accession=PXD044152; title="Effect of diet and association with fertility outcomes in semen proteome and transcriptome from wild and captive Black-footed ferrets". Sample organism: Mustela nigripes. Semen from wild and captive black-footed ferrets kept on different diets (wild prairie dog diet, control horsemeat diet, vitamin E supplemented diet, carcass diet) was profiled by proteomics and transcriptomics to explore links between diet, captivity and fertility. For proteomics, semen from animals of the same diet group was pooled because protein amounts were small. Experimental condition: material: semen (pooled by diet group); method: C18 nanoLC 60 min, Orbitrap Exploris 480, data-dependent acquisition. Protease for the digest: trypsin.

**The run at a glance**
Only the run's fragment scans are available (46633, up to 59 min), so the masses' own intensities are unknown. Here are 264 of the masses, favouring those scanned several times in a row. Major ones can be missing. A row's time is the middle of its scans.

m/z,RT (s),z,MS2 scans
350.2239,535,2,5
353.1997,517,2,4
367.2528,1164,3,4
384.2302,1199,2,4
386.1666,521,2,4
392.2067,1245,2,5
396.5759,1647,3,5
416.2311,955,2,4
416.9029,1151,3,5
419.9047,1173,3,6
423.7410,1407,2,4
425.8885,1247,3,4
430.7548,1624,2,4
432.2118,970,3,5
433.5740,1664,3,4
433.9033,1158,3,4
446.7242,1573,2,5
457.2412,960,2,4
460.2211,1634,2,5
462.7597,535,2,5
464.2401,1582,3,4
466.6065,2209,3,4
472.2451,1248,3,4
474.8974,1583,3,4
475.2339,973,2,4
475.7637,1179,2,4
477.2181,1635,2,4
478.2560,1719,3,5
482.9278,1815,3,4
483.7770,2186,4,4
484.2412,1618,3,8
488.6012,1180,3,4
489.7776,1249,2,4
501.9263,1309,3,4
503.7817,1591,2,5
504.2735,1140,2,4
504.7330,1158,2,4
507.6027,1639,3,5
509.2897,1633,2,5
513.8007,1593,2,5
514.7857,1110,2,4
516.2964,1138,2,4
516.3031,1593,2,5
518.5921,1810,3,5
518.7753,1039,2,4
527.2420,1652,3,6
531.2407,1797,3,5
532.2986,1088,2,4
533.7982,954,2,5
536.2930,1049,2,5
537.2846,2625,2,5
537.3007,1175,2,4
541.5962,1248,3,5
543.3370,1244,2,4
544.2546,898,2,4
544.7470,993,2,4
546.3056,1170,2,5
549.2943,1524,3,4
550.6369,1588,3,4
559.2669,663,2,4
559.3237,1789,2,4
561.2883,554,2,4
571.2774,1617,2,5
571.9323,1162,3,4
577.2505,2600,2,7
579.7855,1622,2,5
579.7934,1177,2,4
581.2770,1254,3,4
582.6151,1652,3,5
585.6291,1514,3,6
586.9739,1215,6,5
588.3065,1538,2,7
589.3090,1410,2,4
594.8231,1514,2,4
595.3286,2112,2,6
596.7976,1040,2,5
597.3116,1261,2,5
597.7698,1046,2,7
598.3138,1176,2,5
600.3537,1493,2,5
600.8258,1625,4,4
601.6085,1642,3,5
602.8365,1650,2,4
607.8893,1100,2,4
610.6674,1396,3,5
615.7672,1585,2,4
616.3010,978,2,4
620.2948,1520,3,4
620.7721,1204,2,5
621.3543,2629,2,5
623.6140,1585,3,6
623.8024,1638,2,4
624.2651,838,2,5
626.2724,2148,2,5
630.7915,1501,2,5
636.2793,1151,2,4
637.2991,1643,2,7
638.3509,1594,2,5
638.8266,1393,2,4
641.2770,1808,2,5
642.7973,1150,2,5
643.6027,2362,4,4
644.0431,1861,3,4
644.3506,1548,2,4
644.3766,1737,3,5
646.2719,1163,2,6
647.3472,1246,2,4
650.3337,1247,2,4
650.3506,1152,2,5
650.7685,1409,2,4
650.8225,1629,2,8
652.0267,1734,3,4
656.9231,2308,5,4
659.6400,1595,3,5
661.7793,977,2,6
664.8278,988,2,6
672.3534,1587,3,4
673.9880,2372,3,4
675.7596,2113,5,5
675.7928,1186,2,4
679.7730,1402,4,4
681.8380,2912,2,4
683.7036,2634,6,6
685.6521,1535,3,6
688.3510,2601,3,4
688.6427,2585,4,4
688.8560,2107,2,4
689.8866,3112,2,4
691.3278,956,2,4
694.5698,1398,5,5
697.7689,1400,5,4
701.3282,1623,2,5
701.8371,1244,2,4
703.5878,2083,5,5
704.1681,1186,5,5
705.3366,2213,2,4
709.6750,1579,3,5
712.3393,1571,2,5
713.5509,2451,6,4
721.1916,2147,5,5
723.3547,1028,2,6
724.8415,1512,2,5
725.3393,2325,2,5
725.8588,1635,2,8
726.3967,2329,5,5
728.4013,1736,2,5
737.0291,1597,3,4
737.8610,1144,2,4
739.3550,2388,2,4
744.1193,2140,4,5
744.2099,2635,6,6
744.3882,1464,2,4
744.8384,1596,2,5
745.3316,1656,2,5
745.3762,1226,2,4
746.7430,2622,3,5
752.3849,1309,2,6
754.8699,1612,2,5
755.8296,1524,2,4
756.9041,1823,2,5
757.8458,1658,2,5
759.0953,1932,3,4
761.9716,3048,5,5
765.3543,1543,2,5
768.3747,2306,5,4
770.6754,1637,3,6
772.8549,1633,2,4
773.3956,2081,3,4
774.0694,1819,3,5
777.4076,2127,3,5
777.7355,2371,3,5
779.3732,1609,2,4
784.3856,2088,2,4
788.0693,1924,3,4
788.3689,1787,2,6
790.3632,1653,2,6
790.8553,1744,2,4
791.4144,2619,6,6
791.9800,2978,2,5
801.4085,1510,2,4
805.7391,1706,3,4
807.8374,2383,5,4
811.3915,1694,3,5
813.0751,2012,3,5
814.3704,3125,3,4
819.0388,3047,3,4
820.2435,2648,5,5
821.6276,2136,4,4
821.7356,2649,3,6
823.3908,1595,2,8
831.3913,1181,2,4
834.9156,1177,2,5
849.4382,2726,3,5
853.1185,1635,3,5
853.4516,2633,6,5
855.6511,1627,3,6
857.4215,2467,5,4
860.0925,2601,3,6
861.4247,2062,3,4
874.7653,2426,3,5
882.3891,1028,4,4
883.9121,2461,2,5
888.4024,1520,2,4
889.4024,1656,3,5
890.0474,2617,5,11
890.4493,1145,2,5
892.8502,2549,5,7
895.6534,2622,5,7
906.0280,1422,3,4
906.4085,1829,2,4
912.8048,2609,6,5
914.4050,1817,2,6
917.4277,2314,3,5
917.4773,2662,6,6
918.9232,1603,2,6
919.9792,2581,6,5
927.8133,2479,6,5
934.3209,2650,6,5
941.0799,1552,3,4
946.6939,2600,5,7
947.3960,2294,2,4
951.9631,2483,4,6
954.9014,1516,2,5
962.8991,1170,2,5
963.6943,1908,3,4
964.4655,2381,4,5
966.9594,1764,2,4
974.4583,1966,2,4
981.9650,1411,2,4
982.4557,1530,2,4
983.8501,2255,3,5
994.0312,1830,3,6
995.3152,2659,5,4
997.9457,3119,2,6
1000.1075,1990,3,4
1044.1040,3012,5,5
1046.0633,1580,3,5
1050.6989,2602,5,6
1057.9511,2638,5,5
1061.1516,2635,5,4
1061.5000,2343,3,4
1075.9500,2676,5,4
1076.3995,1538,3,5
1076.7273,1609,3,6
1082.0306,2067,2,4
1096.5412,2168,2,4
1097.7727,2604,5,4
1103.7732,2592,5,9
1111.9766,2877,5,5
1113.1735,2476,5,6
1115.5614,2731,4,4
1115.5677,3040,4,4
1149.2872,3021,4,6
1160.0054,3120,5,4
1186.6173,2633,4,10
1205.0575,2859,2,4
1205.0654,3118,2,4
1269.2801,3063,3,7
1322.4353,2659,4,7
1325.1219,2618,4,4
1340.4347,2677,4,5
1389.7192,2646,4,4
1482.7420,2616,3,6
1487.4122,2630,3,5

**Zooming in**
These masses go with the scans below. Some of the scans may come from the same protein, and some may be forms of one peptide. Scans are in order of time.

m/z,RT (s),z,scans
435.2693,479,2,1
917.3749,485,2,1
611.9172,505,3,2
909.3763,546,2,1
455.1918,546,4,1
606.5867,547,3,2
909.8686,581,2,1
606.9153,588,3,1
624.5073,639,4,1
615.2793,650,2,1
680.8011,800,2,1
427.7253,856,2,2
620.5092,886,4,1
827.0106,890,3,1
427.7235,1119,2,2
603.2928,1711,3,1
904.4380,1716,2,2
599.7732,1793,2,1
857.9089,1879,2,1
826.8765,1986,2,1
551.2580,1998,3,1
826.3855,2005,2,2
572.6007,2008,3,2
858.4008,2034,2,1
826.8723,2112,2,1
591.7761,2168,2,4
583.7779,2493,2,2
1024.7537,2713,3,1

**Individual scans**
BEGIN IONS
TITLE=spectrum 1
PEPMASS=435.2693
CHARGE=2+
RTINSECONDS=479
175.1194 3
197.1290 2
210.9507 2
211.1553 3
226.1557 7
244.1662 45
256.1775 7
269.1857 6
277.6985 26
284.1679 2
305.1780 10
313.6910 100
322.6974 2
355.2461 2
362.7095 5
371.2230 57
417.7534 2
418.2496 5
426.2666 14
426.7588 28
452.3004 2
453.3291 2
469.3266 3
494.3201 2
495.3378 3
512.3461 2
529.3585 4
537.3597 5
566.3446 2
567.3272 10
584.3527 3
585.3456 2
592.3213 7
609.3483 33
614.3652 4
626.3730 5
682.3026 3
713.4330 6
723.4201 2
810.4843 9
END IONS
Likeliest peptide: RVVRDPK [0.99]
Source protein: Lysozyme C, milk isozyme (LOC101678467, M3YU13, Mustela putorius)
Ions assigned:
226.1557,y_2-H2O+
244.1662,y_2+
256.1775,b_2+
305.1780,b_5-NH3++
313.6910,b_5++
355.2461,b_3+
426.2666,parent-H2O++
426.7588,parent-NH3++
494.3201,b_4-NH3+
609.3483,b_5-NH3+
614.3652,y_5+
626.3730,b_5+
713.4330,y_6+

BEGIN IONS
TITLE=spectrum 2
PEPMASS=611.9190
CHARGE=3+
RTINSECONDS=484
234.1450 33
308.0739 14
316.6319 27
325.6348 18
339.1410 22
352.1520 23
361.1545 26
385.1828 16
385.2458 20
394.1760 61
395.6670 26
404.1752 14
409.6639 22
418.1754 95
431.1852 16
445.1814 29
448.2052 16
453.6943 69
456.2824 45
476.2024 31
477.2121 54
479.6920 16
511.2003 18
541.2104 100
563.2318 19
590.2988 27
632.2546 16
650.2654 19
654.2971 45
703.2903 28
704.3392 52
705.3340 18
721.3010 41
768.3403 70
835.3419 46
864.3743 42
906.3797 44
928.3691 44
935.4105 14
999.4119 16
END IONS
Likeliest peptide: NSHHSSANAC(cam)NIM(ox)C(cam)SK [0.99]
Source protein: Lysozyme C, milk isozyme (LOC101678467, M3YU13, Mustela putorius)
Ions assigned:
234.1450,y_2+
308.0739,M(ox)C(cam) internal
316.6319,b_6-H2O++
325.6348,b_6++
339.1410,b_3+
352.1520,b_7-H2O++
361.1545,b_7++
394.1760,y_3+
409.6639,b_8-NH3++
418.1754,b_8++
445.1814,b_9-NH3++
448.2052,a_4+
453.6943,b_9++
476.2024,b_4+
477.2121,y_4-CH4SO+
541.2104,y_4+
563.2318,b_5+
590.2988,y_5-CH4SO+
632.2546,b_6-H2O+
650.2654,b_6+
654.2971,y_5+
703.2903,b_7-H2O+
704.3392,y_6-CH4SO+
721.3010,b_7+
768.3403,y_6+
835.3419,b_8+
864.3743,y_7-CH4SO+
906.3797,b_9+
928.3691,y_7+
935.4105,y_8-CH4SO+
999.4119,y_8+

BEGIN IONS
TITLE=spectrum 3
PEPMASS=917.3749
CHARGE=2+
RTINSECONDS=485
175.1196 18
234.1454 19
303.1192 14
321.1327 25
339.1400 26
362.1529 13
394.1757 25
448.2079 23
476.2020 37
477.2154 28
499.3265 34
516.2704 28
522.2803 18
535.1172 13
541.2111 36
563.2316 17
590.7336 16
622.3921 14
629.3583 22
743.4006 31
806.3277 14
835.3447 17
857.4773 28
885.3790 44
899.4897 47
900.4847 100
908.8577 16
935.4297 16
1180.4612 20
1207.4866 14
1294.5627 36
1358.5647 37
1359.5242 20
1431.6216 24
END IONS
Same neutral mass as scan 2, at another charge and at about the same time. Shared peaks include that scan's b_3+, b_4+, b_5+, b_8+, y_2+, y_3+ and y_4+.
Likeliest peptide: NSHHSSANAC(cam)NIM(ox)C(cam)SK [0.99]
Source protein: Lysozyme C, milk isozyme (LOC101678467, M3YU13, Mustela putorius)
Ions assigned:
234.1454,y_2+
321.1327,b_3-H2O+
339.1400,b_3+
394.1757,y_3+
448.2079,a_4+
476.2020,b_4+
477.2154,y_4-CH4SO+
541.2111,y_4+
563.2316,b_5+
590.7336,b_11++
835.3447,b_8+
885.3790,parent-CH4SO++
908.8577,parent-NH3++
1180.4612,b_11+
1358.5647,y_12+
1431.6216,y_13-CH4SO+

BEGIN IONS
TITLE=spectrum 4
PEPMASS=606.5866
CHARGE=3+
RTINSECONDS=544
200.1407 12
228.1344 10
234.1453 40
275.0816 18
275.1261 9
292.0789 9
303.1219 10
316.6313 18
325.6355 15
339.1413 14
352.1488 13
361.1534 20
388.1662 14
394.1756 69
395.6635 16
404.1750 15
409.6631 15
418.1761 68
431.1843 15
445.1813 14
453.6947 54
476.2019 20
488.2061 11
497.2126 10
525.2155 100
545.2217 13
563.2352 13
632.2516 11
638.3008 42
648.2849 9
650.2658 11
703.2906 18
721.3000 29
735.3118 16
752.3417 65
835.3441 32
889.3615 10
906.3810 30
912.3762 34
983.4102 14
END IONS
Relative to scan 2, this peptide measures about 16.00 Da lighter. Recurring here: scan 2's b_7+, b_7++, b_8+, b_8++, b_9+, b_9++, y_2+ and y_3+. Moved by the same mass: scan 2's y_4+ to 525.2155, y_5+ to 638.3008, y_6+ to 752.3417, y_7+ to 912.3762, y_8+ to 983.4102.
Likeliest peptide: NSHHSSANAC(cam)NIMC(cam)SK [0.99]
Source protein: Lysozyme C, milk isozyme (LOC101678467, M3YU13, Mustela putorius)
Ions assigned:
200.1407,NI-CO internal
228.1344,NI internal
234.1453,y_2+
275.0816,C(cam)N internal
275.1261,HH internal
292.0789,MC(cam) internal
316.6313,b_6-H2O++
325.6355,b_6++
339.1413,b_3+
352.1488,b_7-H2O++
361.1534,b_7++
388.1662,C(cam)NI internal
394.1756,y_3+
409.6631,b_8-NH3++
418.1761,b_8++
445.1813,b_9-NH3++
453.6947,b_9++
476.2019,b_4+
525.2155,y_4+
545.2217,b_5-H2O+
563.2352,b_5+
632.2516,b_6-H2O+
638.3008,y_5+
650.2658,b_6+
703.2906,b_7-H2O+
721.3000,b_7+
735.3118,y_6-NH3+
752.3417,y_6+
835.3441,b_8+
889.3615,b_9-NH3+
906.3810,b_9+
912.3762,y_7+
983.4102,y_8+

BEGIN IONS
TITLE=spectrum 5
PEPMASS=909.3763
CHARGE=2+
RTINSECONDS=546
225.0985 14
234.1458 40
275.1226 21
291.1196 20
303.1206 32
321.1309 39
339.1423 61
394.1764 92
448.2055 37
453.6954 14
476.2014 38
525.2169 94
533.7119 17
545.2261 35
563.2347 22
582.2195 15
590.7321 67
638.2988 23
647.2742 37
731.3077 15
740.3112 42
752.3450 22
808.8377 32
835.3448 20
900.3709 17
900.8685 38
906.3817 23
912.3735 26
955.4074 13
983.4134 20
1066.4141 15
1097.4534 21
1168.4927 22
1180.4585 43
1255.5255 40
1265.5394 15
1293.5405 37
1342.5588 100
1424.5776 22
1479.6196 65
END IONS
Same neutral mass as scan 4, in a different charge state and at about the same time. Shared peaks include that scan's b_9++, y_2+, y_3+, y_4+, y_5+, y_6+, y_7+ and y_8+.
Likeliest peptide: NSHHSSANAC(cam)NIMC(cam)SK [0.99]
Source protein: Lysozyme C, milk isozyme (LOC101678467, M3YU13, Mustela putorius)
Ions assigned:
225.0985,SH internal
234.1458,y_2+
321.1309,b_3-H2O+
339.1423,b_3+
394.1764,y_3+
448.2055,a_4+
453.6954,b_9++
476.2014,b_4+
525.2169,y_4+
533.7119,b_10++
545.2261,b_5-H2O+
563.2347,b_5+
582.2195,b_11-NH3++
590.7321,b_11++
638.2988,y_5+
647.2742,b_12++
731.3077,y_13-H2O++
740.3112,y_13++
752.3450,y_6+
808.8377,y_14++
835.3448,b_8+
900.3709,parent-H2O++
900.8685,parent-NH3++
906.3817,b_9+
912.3735,y_7+
983.4134,y_8+
1066.4141,b_10+
1097.4534,y_9+
1168.4927,y_10+
1180.4585,b_11+
1255.5255,y_11+
1265.5394,a_12+
1293.5405,b_12+
1342.5588,y_12+
1424.5776,b_13+
1479.6196,y_13+

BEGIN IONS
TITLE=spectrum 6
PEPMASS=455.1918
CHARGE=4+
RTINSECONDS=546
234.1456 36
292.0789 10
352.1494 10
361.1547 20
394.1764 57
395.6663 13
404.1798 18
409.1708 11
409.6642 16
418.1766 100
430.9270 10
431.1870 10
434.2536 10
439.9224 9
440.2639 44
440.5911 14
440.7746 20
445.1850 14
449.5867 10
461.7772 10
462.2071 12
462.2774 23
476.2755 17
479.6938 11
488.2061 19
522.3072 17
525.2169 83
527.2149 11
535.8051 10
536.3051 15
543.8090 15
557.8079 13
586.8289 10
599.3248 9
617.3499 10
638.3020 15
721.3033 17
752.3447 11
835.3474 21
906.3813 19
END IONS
The same neutral mass as scan 5, at another charge and at about the same time. The peaks in common include that scan's b_8+, b_9+, y_2+, y_3+, y_4+, y_5+ and y_6+.
Likeliest peptide: NSHHSSANAC(cam)NIMC(cam)SK [0.99]
Source protein: Lysozyme C, milk isozyme (LOC101678467, M3YU13, Mustela putorius)
Ions assigned:
234.1456,y_2+
292.0789,MC(cam) internal
352.1494,b_7-H2O++
361.1547,b_7++
394.1764,y_3+
409.1708,b_8-H2O++
409.6642,b_8-NH3++
418.1766,b_8++
445.1850,b_9-NH3++
525.2169,y_4+
638.3020,y_5+
721.3033,b_7+
752.3447,y_6+
835.3474,b_8+
906.3813,b_9+

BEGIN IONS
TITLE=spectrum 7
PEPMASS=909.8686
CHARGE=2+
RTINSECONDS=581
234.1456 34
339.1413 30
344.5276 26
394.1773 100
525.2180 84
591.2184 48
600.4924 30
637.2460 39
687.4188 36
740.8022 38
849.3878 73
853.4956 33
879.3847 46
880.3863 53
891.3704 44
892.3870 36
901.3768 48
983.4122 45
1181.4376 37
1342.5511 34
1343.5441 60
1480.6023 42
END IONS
Relative to scan 6, this peptide measures about 0.98 Da heavier. The peaks in common include scan 6's y_2+, y_3+ and y_4+.
Likeliest peptide: NSHHSSAN(deam)AC(cam)NIMC(cam)SK [0.65]; else NSHHSSANAC(cam)N(deam)IMC(cam)SK [0.20]
Too few site-determining ions to place the modification firmly.
Source protein: Lysozyme C, milk isozyme (LOC101678467, M3YU13, Mustela putorius)
Ions assigned for the leading candidate:
234.1456,y_2+
339.1413,b_3+
394.1773,y_3+
525.2180,y_4+
591.2184,b_11++
740.8022,y_13++
983.4122,y_8+
1181.4376,b_11+
1343.5441,y_12+
1480.6023,y_13+

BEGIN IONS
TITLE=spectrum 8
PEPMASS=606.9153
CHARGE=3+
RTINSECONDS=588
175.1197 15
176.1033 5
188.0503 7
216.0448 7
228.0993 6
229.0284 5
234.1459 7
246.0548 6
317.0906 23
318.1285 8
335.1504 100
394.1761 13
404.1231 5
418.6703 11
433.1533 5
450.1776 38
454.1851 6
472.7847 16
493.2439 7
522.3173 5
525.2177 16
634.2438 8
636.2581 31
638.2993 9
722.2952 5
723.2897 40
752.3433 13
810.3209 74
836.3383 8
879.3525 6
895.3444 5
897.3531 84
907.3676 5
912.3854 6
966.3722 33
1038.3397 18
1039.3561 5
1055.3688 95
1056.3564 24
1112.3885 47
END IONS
Compared with scan 6, the neutral mass is about 0.99 Da heavier. The peaks in common include that scan's y_2+, y_3+, y_4+, y_5+ and y_6+. Moved by the same mass, divided by the ion's charge: scan 6's b_7+ to 722.2952, b_8+ to 836.3383, b_8++ to 418.6703, b_9+ to 907.3676.
Likeliest peptide: N(deam)SHHSSANAC(cam)NIMC(cam)SK [0.70]; else NSHHSSAN(deam)AC(cam)NIMC(cam)SK [0.20]
Too few site-determining ions to place the modification firmly.
Source protein: Lysozyme C, milk isozyme (LOC101678467, M3YU13, Mustela putorius)
Ions assigned for the leading candidate:
234.1459,y_2+
394.1761,y_3+
418.6703,b_8++
454.1851,b_9++
525.2177,y_4+
638.2993,y_5+
722.2952,b_7+
752.3433,y_6+
836.3383,b_8+
895.3444,y_7-NH3+
907.3676,b_9+
912.3854,y_7+
966.3722,y_8-NH3+

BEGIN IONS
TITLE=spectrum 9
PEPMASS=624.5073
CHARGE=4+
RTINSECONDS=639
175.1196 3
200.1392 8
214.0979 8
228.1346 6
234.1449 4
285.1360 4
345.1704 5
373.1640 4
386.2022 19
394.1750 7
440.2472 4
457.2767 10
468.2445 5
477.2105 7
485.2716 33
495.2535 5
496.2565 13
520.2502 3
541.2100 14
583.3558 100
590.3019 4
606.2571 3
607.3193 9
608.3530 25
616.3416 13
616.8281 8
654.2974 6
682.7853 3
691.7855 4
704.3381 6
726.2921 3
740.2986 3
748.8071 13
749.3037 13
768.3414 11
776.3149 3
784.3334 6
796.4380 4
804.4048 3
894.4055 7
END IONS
Against scan 3, this peptide measures about 661.26 Da heavier. Shared peaks include that scan's y_2+, y_3+ and y_4+.
Likeliest peptide: WWC(cam)KN(deam)SHHSSANAC(cam)NIM(ox)C(cam)SK [0.90]
Source protein: Lysozyme C, milk isozyme (LOC101678467, M3YU13, Mustela putorius)
Ions assigned:
234.1449,y_2+
345.1704,a_2+
373.1640,b_2+
394.1750,y_3+
477.2105,y_4-CH4SO+
541.2100,y_4+
654.2974,y_5+
682.7853,b_11-H2O++
691.7855,b_11++
704.3381,y_6-CH4SO+
740.2986,b_12-NH3++
748.8071,b_12++
749.3037,b_12++ isotope
768.3414,y_6+
776.3149,b_5+
784.3334,b_13++

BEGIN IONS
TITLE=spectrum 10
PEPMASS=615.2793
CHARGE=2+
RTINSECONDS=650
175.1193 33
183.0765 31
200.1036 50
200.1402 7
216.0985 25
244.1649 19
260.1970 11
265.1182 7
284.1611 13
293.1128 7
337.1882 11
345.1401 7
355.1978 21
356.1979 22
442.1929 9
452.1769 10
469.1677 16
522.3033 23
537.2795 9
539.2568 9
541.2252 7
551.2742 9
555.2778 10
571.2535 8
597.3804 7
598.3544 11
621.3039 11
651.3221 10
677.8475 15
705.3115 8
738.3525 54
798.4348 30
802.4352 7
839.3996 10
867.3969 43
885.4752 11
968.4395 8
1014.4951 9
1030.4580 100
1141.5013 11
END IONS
Likeliest peptide: AQYESNFNTR [0.99]
Source protein: Lysozyme C, milk isozyme (LOC101678467, M3YU13, Mustela putorius)
Ions assigned:
175.1193,y_1+
183.0765,b_2-NH3+
200.1036,b_2+
216.0985,NT internal
265.1182,YE-CO internal
293.1128,YE internal
537.2795,y_4+
571.2535,y_9-NH3++
651.3221,y_5+
738.3525,y_6+
867.3969,y_7+
1030.4580,y_8+
1141.5013,y_9-NH3+

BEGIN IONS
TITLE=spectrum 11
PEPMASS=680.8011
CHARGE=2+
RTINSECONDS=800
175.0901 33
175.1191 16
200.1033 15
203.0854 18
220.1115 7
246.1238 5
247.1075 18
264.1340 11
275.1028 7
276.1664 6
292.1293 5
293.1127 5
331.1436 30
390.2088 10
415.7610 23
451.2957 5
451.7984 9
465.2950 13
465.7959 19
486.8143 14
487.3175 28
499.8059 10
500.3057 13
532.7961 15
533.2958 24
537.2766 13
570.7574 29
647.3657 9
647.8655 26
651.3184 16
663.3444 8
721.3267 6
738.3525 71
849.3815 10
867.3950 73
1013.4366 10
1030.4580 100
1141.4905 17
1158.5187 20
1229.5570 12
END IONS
Relative to scan 10, this peptide measures about 131.04 Da heavier. Shared peaks include scan 10's y_1+, y_4+, y_5+, y_6+, y_7+ and y_8+. Moved by the same mass: that scan's b_2+ to 331.1436 (b_3+ here).
Likeliest peptide: MAQYESNFNTR [0.99]
Source protein: Lysozyme C, milk isozyme (LOC101678467, M3YU13, Mustela putorius)
Ions assigned:
175.0901,a_2+
175.1191,y_1+
200.1033,AQ internal
203.0854,b_2+
264.1340,QY-CO internal
275.1028,YE-H2O internal
276.1664,y_2+
292.1293,QY internal
293.1127,YE internal
331.1436,b_3+
390.2088,y_3+
537.2766,y_4+
570.7574,y_9-H2O++
651.3184,y_5+
721.3267,y_6-NH3+
738.3525,y_6+
849.3815,y_7-H2O+
867.3950,y_7+
1013.4366,y_8-NH3+
1030.4580,y_8+
1141.4905,y_9-NH3+
1158.5187,y_9+
1229.5570,y_10+

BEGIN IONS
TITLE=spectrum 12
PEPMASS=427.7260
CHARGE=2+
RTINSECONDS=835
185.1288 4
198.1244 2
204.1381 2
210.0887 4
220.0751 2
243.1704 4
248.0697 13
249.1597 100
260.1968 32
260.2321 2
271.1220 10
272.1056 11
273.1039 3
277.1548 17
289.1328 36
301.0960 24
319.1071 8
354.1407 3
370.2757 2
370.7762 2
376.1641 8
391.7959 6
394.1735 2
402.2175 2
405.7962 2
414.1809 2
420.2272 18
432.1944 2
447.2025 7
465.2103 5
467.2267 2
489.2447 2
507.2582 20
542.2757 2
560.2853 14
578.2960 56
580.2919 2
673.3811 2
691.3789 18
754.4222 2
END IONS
Likeliest peptide: YLASC(cam)KL [0.99]
Source protein: Lysozyme C, milk isozyme (LOC101678467, M3YU13, Mustela putorius)
Ions assigned:
185.1288,LA internal
220.0751,SC(cam)-CO internal
243.1704,y_2-NH3+
248.0697,SC(cam) internal
249.1597,a_2+
260.1968,y_2+
277.1548,b_2+
289.1328,C(cam)K internal
301.0960,ASC(cam)-H2O internal
319.1071,ASC(cam) internal
376.1641,SC(cam)K internal
402.2175,y_3-H2O+
420.2272,y_3+
447.2025,ASC(cam)K internal
489.2447,y_4-H2O+
507.2582,y_4+
560.2853,y_5-H2O+
578.2960,y_5+
691.3789,y_6+

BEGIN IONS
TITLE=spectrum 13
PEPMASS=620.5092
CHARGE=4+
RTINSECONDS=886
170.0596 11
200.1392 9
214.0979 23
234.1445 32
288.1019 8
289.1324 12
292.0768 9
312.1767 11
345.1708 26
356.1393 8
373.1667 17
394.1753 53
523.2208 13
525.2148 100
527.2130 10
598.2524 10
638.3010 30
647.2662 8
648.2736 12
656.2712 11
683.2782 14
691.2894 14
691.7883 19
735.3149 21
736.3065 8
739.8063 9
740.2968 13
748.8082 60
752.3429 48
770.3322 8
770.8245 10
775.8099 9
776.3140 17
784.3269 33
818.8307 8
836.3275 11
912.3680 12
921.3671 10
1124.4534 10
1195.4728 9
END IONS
Compared with scan 9, this peptide measures about 15.99 Da lighter. Recurring here: scan 9's b_2+, b_5+, b_11++, b_12++, b_13++, y_2+ and y_3+. Moved by the same mass: that scan's y_4+ to 525.2148, y_5+ to 638.3010, y_6+ to 752.3429.
Likeliest peptide: WWC(cam)KN(deam)SHHSSANAC(cam)NIMC(cam)SK [0.90]
Source protein: Lysozyme C, milk isozyme (LOC101678467, M3YU13, Mustela putorius)
Ions assigned:
234.1445,y_2+
289.1324,C(cam)K internal
292.0768,MC(cam) internal
345.1708,a_2+
373.1667,b_2+
394.1753,y_3+
523.2208,b_13+++
525.2148,y_4+
638.3010,y_5+
647.2662,b_10-H2O++
656.2712,b_10++
683.2782,b_11-NH3++
691.7883,b_11++
735.3149,y_6-NH3+
739.8063,b_12-H2O++
748.8082,b_12++
752.3429,y_6+
775.8099,b_13-NH3++
776.3140,b_5+
784.3269,b_13++
912.3680,y_7+
921.3671,b_15++

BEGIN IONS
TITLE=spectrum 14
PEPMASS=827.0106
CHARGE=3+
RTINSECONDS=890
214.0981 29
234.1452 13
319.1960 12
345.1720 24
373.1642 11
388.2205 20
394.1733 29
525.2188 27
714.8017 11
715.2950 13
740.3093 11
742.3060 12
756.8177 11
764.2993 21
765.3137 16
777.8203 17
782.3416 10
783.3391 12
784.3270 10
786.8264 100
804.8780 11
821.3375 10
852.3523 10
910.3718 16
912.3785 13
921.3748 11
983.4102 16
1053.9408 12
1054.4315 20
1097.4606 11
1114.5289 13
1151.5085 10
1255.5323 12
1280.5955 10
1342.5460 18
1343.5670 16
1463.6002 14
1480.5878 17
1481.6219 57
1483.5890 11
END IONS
Same neutral mass as scan 13, in a different charge state and at about the same time. Recurring here: that scan's b_2+, b_13++, b_15++, y_2+, y_3+, y_4+ and y_7+.
Likeliest peptide: WWC(cam)KN(deam)SHHSSANAC(cam)NIMC(cam)SK [0.95]
Source protein: Lysozyme C, milk isozyme (LOC101678467, M3YU13, Mustela putorius)
Ions assigned:
234.1452,y_2+
345.1720,a_2+
373.1642,b_2+
394.1733,y_3+
525.2188,y_4+
740.3093,y_13++
784.3270,b_13++
821.3375,parent-NH3+++
852.3523,y_15++
912.3785,y_7+
921.3748,b_15++
983.4102,y_8+
1053.9408,y_18++
1097.4606,y_9+
1255.5323,y_11+
1342.5460,y_12+

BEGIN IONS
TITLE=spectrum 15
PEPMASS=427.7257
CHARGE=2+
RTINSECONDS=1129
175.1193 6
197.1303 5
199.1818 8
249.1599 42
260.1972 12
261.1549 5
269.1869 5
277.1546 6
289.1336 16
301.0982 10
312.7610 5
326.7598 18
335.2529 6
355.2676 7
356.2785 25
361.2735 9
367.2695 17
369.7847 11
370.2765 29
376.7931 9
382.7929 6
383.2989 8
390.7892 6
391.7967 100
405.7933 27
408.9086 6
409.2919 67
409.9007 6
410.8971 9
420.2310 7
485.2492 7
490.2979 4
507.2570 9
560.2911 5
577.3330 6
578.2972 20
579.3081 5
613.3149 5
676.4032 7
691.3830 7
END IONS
The same precursor as scan 12, but 5 min later. Shared peaks include that scan's b_2+, y_2+, y_3+, y_4+, y_5+ and y_6+.
Likeliest peptide: YLASC(cam)KL [0.99]
Source protein: Lysozyme C, milk isozyme (LOC101678467, M3YU13, Mustela putorius)
Ions assigned:
249.1599,a_2+
260.1972,y_2+
277.1546,b_2+
420.2310,y_3+
507.2570,y_4+
560.2911,y_5-H2O+
578.2972,y_5+
691.3830,y_6+

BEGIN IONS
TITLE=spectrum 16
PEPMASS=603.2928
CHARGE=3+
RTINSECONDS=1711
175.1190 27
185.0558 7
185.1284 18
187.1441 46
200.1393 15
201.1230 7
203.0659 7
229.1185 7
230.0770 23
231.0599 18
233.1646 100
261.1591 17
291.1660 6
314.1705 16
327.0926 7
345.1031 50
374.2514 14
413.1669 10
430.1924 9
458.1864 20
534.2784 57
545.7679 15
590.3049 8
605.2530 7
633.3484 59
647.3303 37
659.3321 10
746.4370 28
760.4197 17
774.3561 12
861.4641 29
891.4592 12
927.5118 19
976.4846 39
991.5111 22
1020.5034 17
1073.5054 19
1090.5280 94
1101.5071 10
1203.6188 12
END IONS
Likeliest peptide: FLDDNINDDIVC(cam)AKR [0.99]
Source protein: Lysozyme C, milk isozyme (LOC101678467, M3YU13, Mustela putorius)
Ions assigned:
175.1190,y_1+
200.1393,AK internal
201.1230,LD-CO internal
203.0659,DD-CO internal
229.1185,LD internal
230.0770,DN internal
231.0599,DD internal
233.1646,a_2+
261.1591,b_2+
345.1031,DDN internal
374.2514,y_3+
458.1864,LDDN internal
534.2784,y_4+
545.7679,y_9++
605.2530,b_5+
633.3484,y_5+
659.3321,y_11++
746.4370,y_6+
774.3561,y_13++
861.4641,y_7+
976.4846,y_8+
1073.5054,y_9-NH3+
1090.5280,y_9+
1203.6188,y_10+

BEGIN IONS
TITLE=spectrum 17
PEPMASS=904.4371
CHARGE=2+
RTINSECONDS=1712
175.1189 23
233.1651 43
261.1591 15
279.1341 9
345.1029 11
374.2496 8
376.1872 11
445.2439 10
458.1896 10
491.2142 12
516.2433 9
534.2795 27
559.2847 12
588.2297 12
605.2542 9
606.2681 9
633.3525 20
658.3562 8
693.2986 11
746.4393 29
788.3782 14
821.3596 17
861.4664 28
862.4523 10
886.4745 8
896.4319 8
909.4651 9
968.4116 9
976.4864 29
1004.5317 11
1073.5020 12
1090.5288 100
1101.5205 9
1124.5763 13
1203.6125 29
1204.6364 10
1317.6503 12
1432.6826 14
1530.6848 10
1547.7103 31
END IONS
The same neutral mass as scan 16, at another charge and at about the same time. Recurring here: scan 16's y_3+, y_4+, y_5+, y_6+, y_7+, y_8+, y_9+ and y_10+.
Likeliest peptide: FLDDNINDDIVC(cam)AKR [0.99]
Source protein: Lysozyme C, milk isozyme (LOC101678467, M3YU13, Mustela putorius)
Ions assigned:
175.1189,y_1+
233.1651,a_2+
261.1591,b_2+
345.1029,DDN internal
374.2496,y_3+
376.1872,b_3+
458.1896,LDDN internal
491.2142,b_4+
534.2795,y_4+
588.2297,b_5-NH3+
605.2542,b_5+
633.3525,y_5+
746.4393,y_6+
861.4664,y_7+
976.4864,y_8+
1073.5020,y_9-NH3+
1090.5288,y_9+
1203.6125,y_10+
1317.6503,y_11+
1432.6826,y_12+
1530.6848,y_13-NH3+
1547.7103,y_13+

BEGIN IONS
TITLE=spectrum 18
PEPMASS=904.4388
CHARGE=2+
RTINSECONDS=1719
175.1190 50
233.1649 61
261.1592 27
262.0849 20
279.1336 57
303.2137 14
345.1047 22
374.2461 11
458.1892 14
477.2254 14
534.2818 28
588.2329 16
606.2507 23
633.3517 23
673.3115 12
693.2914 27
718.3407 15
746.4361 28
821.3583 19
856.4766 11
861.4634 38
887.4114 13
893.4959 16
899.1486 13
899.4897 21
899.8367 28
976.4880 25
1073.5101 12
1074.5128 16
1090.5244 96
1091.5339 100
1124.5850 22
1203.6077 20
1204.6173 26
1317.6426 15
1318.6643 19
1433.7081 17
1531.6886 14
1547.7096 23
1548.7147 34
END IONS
Same precursor as scan 17 and at about the same time. The peaks in common include that scan's y_5+, y_6+, y_7+, y_8+, y_9+, y_10+, y_11+ and y_13+.
Likeliest peptide: FLDDNINDDIVC(cam)AKR [0.99]
Source protein: Lysozyme C, milk isozyme (LOC101678467, M3YU13, Mustela putorius)
Ions assigned:
175.1190,y_1+
233.1649,a_2+
261.1592,b_2+
303.2137,y_2+
345.1047,DDN internal
374.2461,y_3+
458.1892,LDDN internal
534.2818,y_4+
588.2329,b_5-NH3+
633.3517,y_5+
718.3407,b_6+
746.4361,y_6+
861.4634,y_7+
976.4880,y_8+
1073.5101,y_9-NH3+
1074.5128,y_9-NH3+ isotope
1090.5244,y_9+
1091.5339,y_9+ isotope
1203.6077,y_10+
1204.6173,y_10+ isotope
1317.6426,y_11+
1547.7096,y_13+
1548.7147,y_13+ isotope

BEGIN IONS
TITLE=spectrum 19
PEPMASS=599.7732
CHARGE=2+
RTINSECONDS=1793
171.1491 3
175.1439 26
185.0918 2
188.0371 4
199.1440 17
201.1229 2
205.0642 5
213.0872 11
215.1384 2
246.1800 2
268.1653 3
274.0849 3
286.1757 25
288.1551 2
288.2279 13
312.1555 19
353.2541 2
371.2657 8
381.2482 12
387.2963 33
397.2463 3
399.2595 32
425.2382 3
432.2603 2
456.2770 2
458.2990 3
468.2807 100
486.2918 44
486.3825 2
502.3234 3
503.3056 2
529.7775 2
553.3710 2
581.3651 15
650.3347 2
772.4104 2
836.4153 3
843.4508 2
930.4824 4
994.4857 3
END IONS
Likeliest peptide: GM(ox)SAWM(ox)AWVK [0.90]
Source protein: Lysozyme C, milk isozyme (LOC101678467, M3YU13, Mustela putorius)
Ions assigned:
205.0642,b_2+
246.1800,y_2+
274.0849,b_3-H2O+
432.2603,y_3+
503.3056,y_4+
650.3347,y_5+
836.4153,y_6+
843.4508,y_7-CH4SO+
930.4824,y_8-CH4SO+
994.4857,y_8+

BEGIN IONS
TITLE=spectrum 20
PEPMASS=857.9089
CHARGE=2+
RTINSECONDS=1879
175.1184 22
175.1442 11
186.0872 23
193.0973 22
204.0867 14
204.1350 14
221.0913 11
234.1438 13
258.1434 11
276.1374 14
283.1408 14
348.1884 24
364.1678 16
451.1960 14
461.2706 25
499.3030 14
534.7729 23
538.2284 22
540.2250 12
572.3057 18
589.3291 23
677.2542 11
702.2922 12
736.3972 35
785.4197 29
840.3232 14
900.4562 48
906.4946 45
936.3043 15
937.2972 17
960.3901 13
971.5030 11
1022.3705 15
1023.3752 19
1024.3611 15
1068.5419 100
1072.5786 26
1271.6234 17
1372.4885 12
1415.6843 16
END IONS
Likeliest peptide: NANGSSDYGLFQLNSK [0.99]
Source protein: Lysozyme C, milk isozyme (LOC101678467, M3YU13, Mustela putorius)
Ions assigned:
186.0872,b_2+
234.1438,y_2+
348.1884,y_3+
461.2706,y_4+
572.3057,y_5-NH3+
589.3291,y_5+
736.3972,y_6+
906.4946,y_8+
1271.6234,y_11+
1415.6843,y_13+

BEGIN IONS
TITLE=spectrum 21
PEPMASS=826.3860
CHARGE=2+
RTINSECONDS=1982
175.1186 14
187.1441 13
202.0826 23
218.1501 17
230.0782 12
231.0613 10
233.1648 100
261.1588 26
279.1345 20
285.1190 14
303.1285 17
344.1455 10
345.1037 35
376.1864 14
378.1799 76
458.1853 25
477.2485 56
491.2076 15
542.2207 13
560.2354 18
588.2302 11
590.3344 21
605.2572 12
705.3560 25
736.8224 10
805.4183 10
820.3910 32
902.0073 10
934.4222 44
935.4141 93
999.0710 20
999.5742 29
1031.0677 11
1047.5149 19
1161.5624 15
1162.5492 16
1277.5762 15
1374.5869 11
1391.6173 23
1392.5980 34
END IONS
Relative to scan 16, this peptide measures about 156.10 Da lighter. The peaks in common include that scan's b_2+ and b_5+. Moved by the same mass: scan 16's y_3+ to 218.1501 (y_2+ here), y_4+ to 378.1799 (y_3+ here), y_5+ to 477.2485 (y_4+ here), y_6+ to 590.3344 (y_5+ here), y_7+ to 705.3560 (y_6+ here).
Likeliest peptide: FLDDNINDDIVC(cam)AK [0.99]
Source protein: Lysozyme C, milk isozyme (LOC101678467, M3YU13, Mustela putorius)
Ions assigned:
202.0826,DN-CO internal
218.1501,y_2+
230.0782,DN internal
231.0613,DD internal
233.1648,a_2+
261.1588,b_2+
344.1455,LDD internal
345.1037,DDN internal
376.1864,b_3+
378.1799,y_3+
458.1853,LDDN internal
477.2485,y_4+
491.2076,b_4+
588.2302,b_5-NH3+
590.3344,y_5+
605.2572,b_5+
705.3560,y_6+
820.3910,y_7+
934.4222,y_8+
1047.5149,y_9+
1161.5624,y_10+
1374.5869,y_12-NH3+
1391.6173,y_12+

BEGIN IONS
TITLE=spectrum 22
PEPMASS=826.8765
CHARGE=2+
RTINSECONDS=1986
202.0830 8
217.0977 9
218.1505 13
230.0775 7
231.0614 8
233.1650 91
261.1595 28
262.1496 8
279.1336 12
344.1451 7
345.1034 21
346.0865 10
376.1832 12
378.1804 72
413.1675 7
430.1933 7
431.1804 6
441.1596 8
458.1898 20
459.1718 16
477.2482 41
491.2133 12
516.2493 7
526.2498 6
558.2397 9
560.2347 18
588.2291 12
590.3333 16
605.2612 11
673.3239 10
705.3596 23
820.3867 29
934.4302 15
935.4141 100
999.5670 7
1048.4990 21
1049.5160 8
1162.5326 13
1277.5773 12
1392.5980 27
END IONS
Against scan 21, this peptide measures about 0.98 Da heavier. Recurring here: scan 21's b_4+, b_5+, y_2+, y_3+, y_4+, y_5+, y_6+ and y_7+. Shifted by that mass: that scan's y_8+ to 935.4141, y_9+ to 1048.4990, y_10+ to 1162.5326, y_12+ to 1392.5980.
Likeliest peptide: FLDDNIN(deam)DDIVC(cam)AK [0.98]
Source protein: Lysozyme C, milk isozyme (LOC101678467, M3YU13, Mustela putorius)
Ions assigned:
202.0830,DN-CO internal
218.1505,y_2+
230.0775,DN internal
231.0614,DD internal
233.1650,a_2+
261.1595,b_2+
344.1451,LDD internal
345.1034,DDN internal
346.0865,N(deam)DD internal
376.1832,b_3+
378.1804,y_3+
458.1898,LDDN internal
459.1718,IN(deam)DD internal
477.2482,y_4+
491.2133,b_4+
588.2291,b_5-NH3+
590.3333,y_5+
605.2612,b_5+
705.3596,y_6+
820.3867,y_7+
935.4141,y_8+
1048.4990,y_9+
1162.5326,y_10+
1277.5773,y_11+
1392.5980,y_12+

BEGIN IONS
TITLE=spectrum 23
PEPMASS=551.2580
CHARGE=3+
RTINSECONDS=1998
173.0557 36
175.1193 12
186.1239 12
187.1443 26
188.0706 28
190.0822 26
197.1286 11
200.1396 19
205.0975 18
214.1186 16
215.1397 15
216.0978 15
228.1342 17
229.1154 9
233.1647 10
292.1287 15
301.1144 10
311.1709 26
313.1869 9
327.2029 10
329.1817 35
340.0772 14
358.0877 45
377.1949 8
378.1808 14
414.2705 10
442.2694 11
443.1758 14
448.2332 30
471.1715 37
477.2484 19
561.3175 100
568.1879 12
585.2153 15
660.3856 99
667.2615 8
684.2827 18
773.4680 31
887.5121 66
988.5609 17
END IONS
Likeliest peptide: FLDDNINDDIVC(cam)AK [0.60]; else none of these [0.40]
Source protein: Lysozyme C, milk isozyme (LOC101678467, M3YU13, Mustela putorius), if the peptide is right
Ions assigned:
200.1396,y_2-H2O+
233.1647,a_2+
378.1808,y_3+
477.2484,y_4+
Probably mixed in: LTNLVIAMAR (2+), giving y_1+ 175.1193, b_2+ 215.1397, b_3+ 329.1817, y_3+ 377.1949, b_4+ 442.2694, y_4+ 448.2332, y_5+ 561.3175, y_6+ 660.3856, y_7+ 773.4680, y_8+ 887.5121, y_9+ 988.5609

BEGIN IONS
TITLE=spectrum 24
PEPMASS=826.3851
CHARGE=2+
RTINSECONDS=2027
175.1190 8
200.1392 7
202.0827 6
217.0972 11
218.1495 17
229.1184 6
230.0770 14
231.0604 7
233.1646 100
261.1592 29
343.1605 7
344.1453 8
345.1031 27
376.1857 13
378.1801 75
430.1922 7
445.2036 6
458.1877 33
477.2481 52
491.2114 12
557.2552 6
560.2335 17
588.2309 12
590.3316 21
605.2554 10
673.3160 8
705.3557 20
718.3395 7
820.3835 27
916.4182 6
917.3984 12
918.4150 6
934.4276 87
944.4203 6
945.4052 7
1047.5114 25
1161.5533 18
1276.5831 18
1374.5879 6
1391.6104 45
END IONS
Same precursor as scan 21. Recurring here: scan 21's y_4+, y_5+, y_6+, y_7+, y_8+, y_9+, y_10+ and y_12+.
Likeliest peptide: FLDDNINDDIVC(cam)AK [0.99]
Source protein: Lysozyme C, milk isozyme (LOC101678467, M3YU13, Mustela putorius)
Ions assigned:
200.1392,y_2-H2O+
202.0827,DN-CO internal
218.1495,y_2+
229.1184,LD internal
230.0770,DN internal
231.0604,DD internal
233.1646,a_2+
261.1592,b_2+
343.1605,DNI internal
344.1453,LDD internal
345.1031,DDN internal
376.1857,b_3+
378.1801,y_3+
458.1877,LDDN internal
477.2481,y_4+
491.2114,b_4+
588.2309,b_5-NH3+
590.3316,y_5+
605.2554,b_5+
705.3557,y_6+
718.3395,b_6+
820.3835,y_7+
916.4182,y_8-H2O+
917.3984,y_8-NH3+
934.4276,y_8+
1047.5114,y_9+
1161.5533,y_10+
1276.5831,y_11+
1374.5879,y_12-NH3+
1391.6104,y_12+

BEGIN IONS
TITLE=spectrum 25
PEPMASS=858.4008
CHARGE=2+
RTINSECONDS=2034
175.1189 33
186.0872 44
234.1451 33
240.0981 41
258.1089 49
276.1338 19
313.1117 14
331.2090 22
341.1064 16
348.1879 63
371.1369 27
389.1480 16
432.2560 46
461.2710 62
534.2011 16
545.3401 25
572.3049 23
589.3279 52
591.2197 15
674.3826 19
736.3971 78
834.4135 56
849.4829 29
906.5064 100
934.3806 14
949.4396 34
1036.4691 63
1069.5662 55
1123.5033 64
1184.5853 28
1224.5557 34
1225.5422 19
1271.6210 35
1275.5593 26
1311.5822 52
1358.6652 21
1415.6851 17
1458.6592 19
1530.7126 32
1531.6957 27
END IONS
Compared with scan 20, this peptide measures about 0.98 Da heavier. Recurring here: that scan's y_2+, y_3+, y_4+, y_5+, y_6+, y_8+, y_11+ and y_13+.
Likeliest peptide: NAN(deam)GSSDYGLFQLNSK [0.98]
Source protein: Lysozyme C, milk isozyme (LOC101678467, M3YU13, Mustela putorius)
Ions assigned:
186.0872,b_2+
234.1451,y_2+
276.1338,FQ internal
341.1064,b_4-NH3+
348.1879,y_3+
461.2710,y_4+
572.3049,y_5-NH3+
589.3279,y_5+
736.3971,y_6+
849.4829,y_7+
906.5064,y_8+
1069.5662,y_9+
1184.5853,y_10+
1271.6210,y_11+
1358.6652,y_12+
1415.6851,y_13+
1530.7126,y_14+

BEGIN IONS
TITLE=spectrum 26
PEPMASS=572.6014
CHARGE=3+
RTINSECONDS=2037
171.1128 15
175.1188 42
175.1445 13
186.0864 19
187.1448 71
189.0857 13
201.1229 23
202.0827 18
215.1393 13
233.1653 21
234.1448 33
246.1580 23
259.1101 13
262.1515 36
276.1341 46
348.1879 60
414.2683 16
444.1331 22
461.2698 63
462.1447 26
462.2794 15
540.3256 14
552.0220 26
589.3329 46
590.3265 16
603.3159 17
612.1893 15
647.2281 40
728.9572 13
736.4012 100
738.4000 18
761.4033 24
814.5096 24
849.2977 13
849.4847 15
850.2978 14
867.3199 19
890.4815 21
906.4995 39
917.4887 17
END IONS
The same neutral mass as scan 25, in a different charge state and at about the same time. The peaks in common include that scan's b_2+, y_2+, y_3+, y_4+, y_5+, y_6+, y_7+ and y_8+.
Likeliest peptide: NAN(deam)GSSDYGLFQLNSK [0.80]; else N(deam)ANGSSDYGLFQLNSK [0.10]
Source protein: Lysozyme C, milk isozyme (LOC101678467, M3YU13, Mustela putorius)
Ions assigned for the leading candidate:
171.1128,GL internal
186.0864,b_2+
202.0827,NS internal
234.1448,y_2+
276.1341,FQ internal
348.1879,y_3+
461.2698,y_4+
589.3329,y_5+
647.2281,b_7+
736.4012,y_6+
849.2977,b_9-H2O+
849.4847,y_7+
850.2978,b_9-NH3+
867.3199,b_9+
906.4995,y_8+

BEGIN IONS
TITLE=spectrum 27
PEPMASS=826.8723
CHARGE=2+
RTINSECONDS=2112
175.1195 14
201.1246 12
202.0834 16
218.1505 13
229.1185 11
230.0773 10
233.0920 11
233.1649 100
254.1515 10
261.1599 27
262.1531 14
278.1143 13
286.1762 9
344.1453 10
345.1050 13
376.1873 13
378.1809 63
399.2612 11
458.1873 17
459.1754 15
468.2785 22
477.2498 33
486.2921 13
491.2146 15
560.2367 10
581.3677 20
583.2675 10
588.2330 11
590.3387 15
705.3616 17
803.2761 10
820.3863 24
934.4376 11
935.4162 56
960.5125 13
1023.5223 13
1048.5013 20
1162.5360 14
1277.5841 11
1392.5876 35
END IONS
Same precursor as scan 22, but 2 min later. Shared peaks include that scan's y_4+, y_5+, y_6+, y_7+, y_8+, y_9+, y_10+ and y_12+.
Likeliest peptide: FLDDNIN(deam)DDIVC(cam)AK [0.98]
Source protein: Lysozyme C, milk isozyme (LOC101678467, M3YU13, Mustela putorius)
Ions assigned:
201.1246,y_2-NH3+
202.0834,DN-CO internal
218.1505,y_2+
229.1185,LD internal
230.0773,DN internal
233.1649,a_2+
261.1599,b_2+
344.1453,LDD internal
345.1050,DDN internal
376.1873,b_3+
378.1809,y_3+
458.1873,LDDN internal
459.1754,IN(deam)DD internal
477.2498,y_4+
491.2146,b_4+
588.2330,b_5-NH3+
590.3387,y_5+
705.3616,y_6+
820.3863,y_7+
935.4162,y_8+
1048.5013,y_9+
1162.5360,y_10+
1392.5876,y_12+

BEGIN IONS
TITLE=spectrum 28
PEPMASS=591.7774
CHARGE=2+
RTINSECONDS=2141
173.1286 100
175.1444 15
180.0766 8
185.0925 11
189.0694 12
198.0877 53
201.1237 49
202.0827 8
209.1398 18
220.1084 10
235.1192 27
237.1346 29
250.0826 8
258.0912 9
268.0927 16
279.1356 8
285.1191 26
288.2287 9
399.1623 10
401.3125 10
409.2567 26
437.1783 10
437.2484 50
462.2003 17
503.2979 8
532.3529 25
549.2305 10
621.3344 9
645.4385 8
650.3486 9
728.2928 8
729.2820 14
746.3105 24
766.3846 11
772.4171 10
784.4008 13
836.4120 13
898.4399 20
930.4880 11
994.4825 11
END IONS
Compared with scan 19, this peptide measures about 15.99 Da lighter. Shared peaks include that scan's y_4+, y_6+ and y_8+. Shifted by that mass: scan 19's b_2+ to 189.0694.
Likeliest peptide: GMSAWM(ox)AWVK [0.90]
Source protein: Lysozyme C, milk isozyme (LOC101678467, M3YU13, Mustela putorius)
Ions assigned:
189.0694,b_2+
258.0912,b_3-H2O+
503.2979,y_4+
772.4171,y_6-CH4SO+
836.4120,y_6+
930.4880,y_8-CH4SO+
994.4825,y_8+

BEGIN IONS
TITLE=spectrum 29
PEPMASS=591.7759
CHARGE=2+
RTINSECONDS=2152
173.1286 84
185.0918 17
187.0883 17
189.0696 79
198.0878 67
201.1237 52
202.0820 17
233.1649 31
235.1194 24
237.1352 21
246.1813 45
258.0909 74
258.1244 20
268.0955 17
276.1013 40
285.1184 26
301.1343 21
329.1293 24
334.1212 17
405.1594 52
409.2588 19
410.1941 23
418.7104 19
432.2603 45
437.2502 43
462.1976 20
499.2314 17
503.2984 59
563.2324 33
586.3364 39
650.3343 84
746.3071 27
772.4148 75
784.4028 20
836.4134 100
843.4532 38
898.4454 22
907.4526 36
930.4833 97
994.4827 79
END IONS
The same precursor as scan 28 and at about the same time. Recurring here: that scan's b_2+, y_4+, y_6+ and y_8+.
Likeliest peptide: GMSAWM(ox)AWVK [0.99]
Source protein: Lysozyme C, milk isozyme (LOC101678467, M3YU13, Mustela putorius)
Ions assigned:
189.0696,b_2+
246.1813,y_2+
258.0909,b_3-H2O+
258.1244,AW internal
276.1013,b_3+
329.1293,b_4-H2O+
334.1212,WM(ox) internal
405.1594,AWM(ox) internal
410.1941,y_6-NH3++
418.7104,y_6++
432.2603,y_3+
503.2984,y_4+
586.3364,y_5-CH4SO+
650.3343,y_5+
772.4148,y_6-CH4SO+
836.4134,y_6+
843.4532,y_7-CH4SO+
907.4526,y_7+
930.4833,y_8-CH4SO+
994.4827,y_8+

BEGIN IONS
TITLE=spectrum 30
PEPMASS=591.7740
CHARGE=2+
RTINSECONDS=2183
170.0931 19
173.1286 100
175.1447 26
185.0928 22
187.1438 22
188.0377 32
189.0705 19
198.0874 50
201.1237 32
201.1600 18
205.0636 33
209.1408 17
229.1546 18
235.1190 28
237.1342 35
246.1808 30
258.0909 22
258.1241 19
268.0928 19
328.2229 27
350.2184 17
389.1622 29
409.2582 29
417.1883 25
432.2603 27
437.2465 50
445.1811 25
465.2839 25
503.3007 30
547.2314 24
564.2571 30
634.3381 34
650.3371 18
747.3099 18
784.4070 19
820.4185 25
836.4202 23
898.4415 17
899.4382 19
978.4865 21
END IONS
Same precursor as scan 29. A modification may sit on another residue here, which would move the fragments between the two sites. Recurring here: that scan's y_2+, y_3+ and y_4+.
Likeliest peptide: GM(ox)SAWMAWVK [0.98]
Source protein: Lysozyme C, milk isozyme (LOC101678467, M3YU13, Mustela putorius)
Ions assigned:
205.0636,b_2+
229.1546,y_2-NH3+
246.1808,y_2+
432.2603,y_3+
503.3007,y_4+
634.3381,y_5+
820.4185,y_6+
978.4865,y_8+

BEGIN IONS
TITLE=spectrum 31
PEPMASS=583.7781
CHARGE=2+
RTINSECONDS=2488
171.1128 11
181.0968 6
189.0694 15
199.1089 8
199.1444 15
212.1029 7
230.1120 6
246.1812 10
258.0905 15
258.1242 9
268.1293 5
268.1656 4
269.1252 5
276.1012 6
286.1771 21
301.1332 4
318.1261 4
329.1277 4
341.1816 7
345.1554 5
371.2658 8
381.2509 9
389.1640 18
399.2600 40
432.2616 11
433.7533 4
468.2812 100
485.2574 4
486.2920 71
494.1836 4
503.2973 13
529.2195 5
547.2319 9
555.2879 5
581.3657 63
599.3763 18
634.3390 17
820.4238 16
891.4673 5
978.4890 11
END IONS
Relative to scan 30, the neutral mass is about 15.99 Da lighter. Shared peaks include that scan's y_2+, y_3+, y_4+, y_5+, y_6+ and y_8+. Moved by the same mass: that scan's b_2+ to 189.0694.
Likeliest peptide: GMSAWMAWVK [0.99]
Source protein: Lysozyme C, milk isozyme (LOC101678467, M3YU13, Mustela putorius)
Ions assigned:
189.0694,b_2+
246.1812,y_2+
258.0905,b_3-H2O+
276.1012,b_3+
329.1277,b_4-H2O+
345.1554,SAW internal
389.1640,AWM internal
432.2616,y_3+
503.2973,y_4+
634.3390,y_5+
820.4238,y_6+
978.4890,y_8+

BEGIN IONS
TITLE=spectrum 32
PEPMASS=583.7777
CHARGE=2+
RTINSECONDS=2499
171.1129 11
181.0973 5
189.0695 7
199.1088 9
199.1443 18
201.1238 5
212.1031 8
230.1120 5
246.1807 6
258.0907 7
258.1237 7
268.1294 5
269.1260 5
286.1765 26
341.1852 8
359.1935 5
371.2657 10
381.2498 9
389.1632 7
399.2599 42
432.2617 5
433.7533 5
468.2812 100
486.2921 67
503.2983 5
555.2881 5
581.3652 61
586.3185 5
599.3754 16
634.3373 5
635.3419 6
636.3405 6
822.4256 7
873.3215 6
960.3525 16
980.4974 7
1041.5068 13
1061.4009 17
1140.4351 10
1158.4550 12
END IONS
Same precursor as scan 31 and at about the same time. Recurring here: that scan's b_2+, y_2+, y_3+, y_4+ and y_5+.
Likeliest peptide: GMSAWMAWVK [0.90]
Source protein: Lysozyme C, milk isozyme (LOC101678467, M3YU13, Mustela putorius)
Ions assigned:
189.0695,b_2+
246.1807,y_2+
258.0907,b_3-H2O+
432.2617,y_3+
503.2983,y_4+
634.3373,y_5+

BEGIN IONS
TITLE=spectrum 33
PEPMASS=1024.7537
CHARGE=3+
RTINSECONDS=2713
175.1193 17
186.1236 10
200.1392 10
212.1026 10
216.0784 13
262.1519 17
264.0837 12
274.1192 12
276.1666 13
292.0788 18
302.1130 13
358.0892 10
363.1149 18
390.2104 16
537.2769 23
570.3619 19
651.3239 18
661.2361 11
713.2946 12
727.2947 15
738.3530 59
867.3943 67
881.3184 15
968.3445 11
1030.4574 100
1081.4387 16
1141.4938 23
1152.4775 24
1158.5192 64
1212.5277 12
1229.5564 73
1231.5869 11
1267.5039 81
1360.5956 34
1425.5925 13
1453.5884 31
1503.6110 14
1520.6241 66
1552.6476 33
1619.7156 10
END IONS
Compared with scan 11, the neutral mass is about 1711.65 Da heavier. The peaks in common include that scan's y_3+, y_4+, y_5+, y_6+, y_7+, y_8+, y_9+ and y_10+.
Likeliest peptide: GMDGYHGYSLADWVC(cam)MAQYESNFNTR [0.90]
Source protein: Lysozyme C, milk isozyme (LOC101678467, M3YU13, Mustela putorius)
Ions assigned:
175.1193,y_1+
264.0837,C(cam)M-CO internal
274.1192,DW-CO internal
276.1666,y_2+
292.0788,C(cam)M internal
302.1130,DW internal
363.1149,C(cam)MA internal
390.2104,y_3+
537.2769,y_4+
651.3239,y_5+
661.2361,b_6+
727.2947,b_13++
738.3530,y_6+
867.3943,y_7+
881.3184,b_8+
1030.4574,y_8+
1081.4387,b_10+
1141.4938,y_9-NH3+
1152.4775,b_11+
1158.5192,y_9+
1212.5277,y_10-NH3+
1229.5564,y_10+
1267.5039,b_12+
1360.5956,y_11+
1425.5925,a_13+
1453.5884,b_13+
1503.6110,y_12-NH3+
1520.6241,y_12+
1552.6476,b_14+

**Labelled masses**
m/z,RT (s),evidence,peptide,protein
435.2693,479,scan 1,RVVRDPK,"Lysozyme C, milk isozyme (M3YU13)"
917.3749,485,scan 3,NSHHSSANAC(cam)NIM(ox)C(cam)SK,"Lysozyme C, milk isozyme (M3YU13)"
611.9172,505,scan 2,NSHHSSANAC(cam)NIM(ox)C(cam)SK,"Lysozyme C, milk isozyme (M3YU13)"
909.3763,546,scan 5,NSHHSSANAC(cam)NIMC(cam)SK,"Lysozyme C, milk isozyme (M3YU13)"
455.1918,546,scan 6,NSHHSSANAC(cam)NIMC(cam)SK,"Lysozyme C, milk isozyme (M3YU13)"
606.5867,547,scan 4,NSHHSSANAC(cam)NIMC(cam)SK,"Lysozyme C, milk isozyme (M3YU13)"
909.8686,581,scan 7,NSHHSSAN(deam)AC(cam)NIMC(cam)SK (site uncertain),"Lysozyme C, milk isozyme (M3YU13)"
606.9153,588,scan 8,N(deam)SHHSSANAC(cam)NIMC(cam)SK (site uncertain),"Lysozyme C, milk isozyme (M3YU13)"
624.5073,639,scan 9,WWC(cam)KN(deam)SHHSSANAC(cam)NIM(ox)C(cam)SK,"Lysozyme C, milk isozyme (M3YU13)"
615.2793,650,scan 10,AQYESNFNTR,"Lysozyme C, milk isozyme (M3YU13)"
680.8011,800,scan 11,MAQYESNFNTR,"Lysozyme C, milk isozyme (M3YU13)"
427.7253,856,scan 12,YLASC(cam)KL,"Lysozyme C, milk isozyme (M3YU13)"
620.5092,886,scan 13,WWC(cam)KN(deam)SHHSSANAC(cam)NIMC(cam)SK,"Lysozyme C, milk isozyme (M3YU13)"
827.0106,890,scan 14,WWC(cam)KN(deam)SHHSSANAC(cam)NIMC(cam)SK,"Lysozyme C, milk isozyme (M3YU13)"
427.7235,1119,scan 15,YLASC(cam)KL,"Lysozyme C, milk isozyme (M3YU13)"
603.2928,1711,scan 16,FLDDNINDDIVC(cam)AKR,"Lysozyme C, milk isozyme (M3YU13)"
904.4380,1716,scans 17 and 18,FLDDNINDDIVC(cam)AKR,"Lysozyme C, milk isozyme (M3YU13)"
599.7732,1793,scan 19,GM(ox)SAWM(ox)AWVK,"Lysozyme C, milk isozyme (M3YU13)"
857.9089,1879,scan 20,NANGSSDYGLFQLNSK,"Lysozyme C, milk isozyme (M3YU13)"
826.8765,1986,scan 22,FLDDNIN(deam)DDIVC(cam)AK,"Lysozyme C, milk isozyme (M3YU13)"
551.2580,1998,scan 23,FLDDNINDDIVC(cam)AK (uncertain),"Lysozyme C, milk isozyme (M3YU13), if the peptide is right"
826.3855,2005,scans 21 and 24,FLDDNINDDIVC(cam)AK,"Lysozyme C, milk isozyme (M3YU13)"
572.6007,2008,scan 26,NAN(deam)GSSDYGLFQLNSK (uncertain),"Lysozyme C, milk isozyme (M3YU13)"
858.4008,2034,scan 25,NAN(deam)GSSDYGLFQLNSK,"Lysozyme C, milk isozyme (M3YU13)"
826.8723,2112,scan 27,FLDDNIN(deam)DDIVC(cam)AK,"Lysozyme C, milk isozyme (M3YU13)"
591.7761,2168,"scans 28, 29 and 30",GMSAWM(ox)AWVK,"Lysozyme C, milk isozyme (M3YU13)"
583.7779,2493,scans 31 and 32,GMSAWMAWVK,"Lysozyme C, milk isozyme (M3YU13)"
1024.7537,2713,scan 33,GMDGYHGYSLADWVC(cam)MAQYESNFNTR,"Lysozyme C, milk isozyme (M3YU13)"

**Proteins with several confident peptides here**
- Scans 1, 2, 3, 4, 5, 6, 7, 8, 9, 10, 11, 12, 13, 14, 15, 16, 17, 18, 19, 20, 21, 22, 24, 25, 26, 27, 28, 29, 30, 31, 32 and 33: 11 peptides of Lysozyme C, milk isozyme (LOC101678467, M3YU13, Mustela putorius). These scans cover residues 35-60, 66-132 and 142-148 of its 148 residues. Scan 23 may belong here too.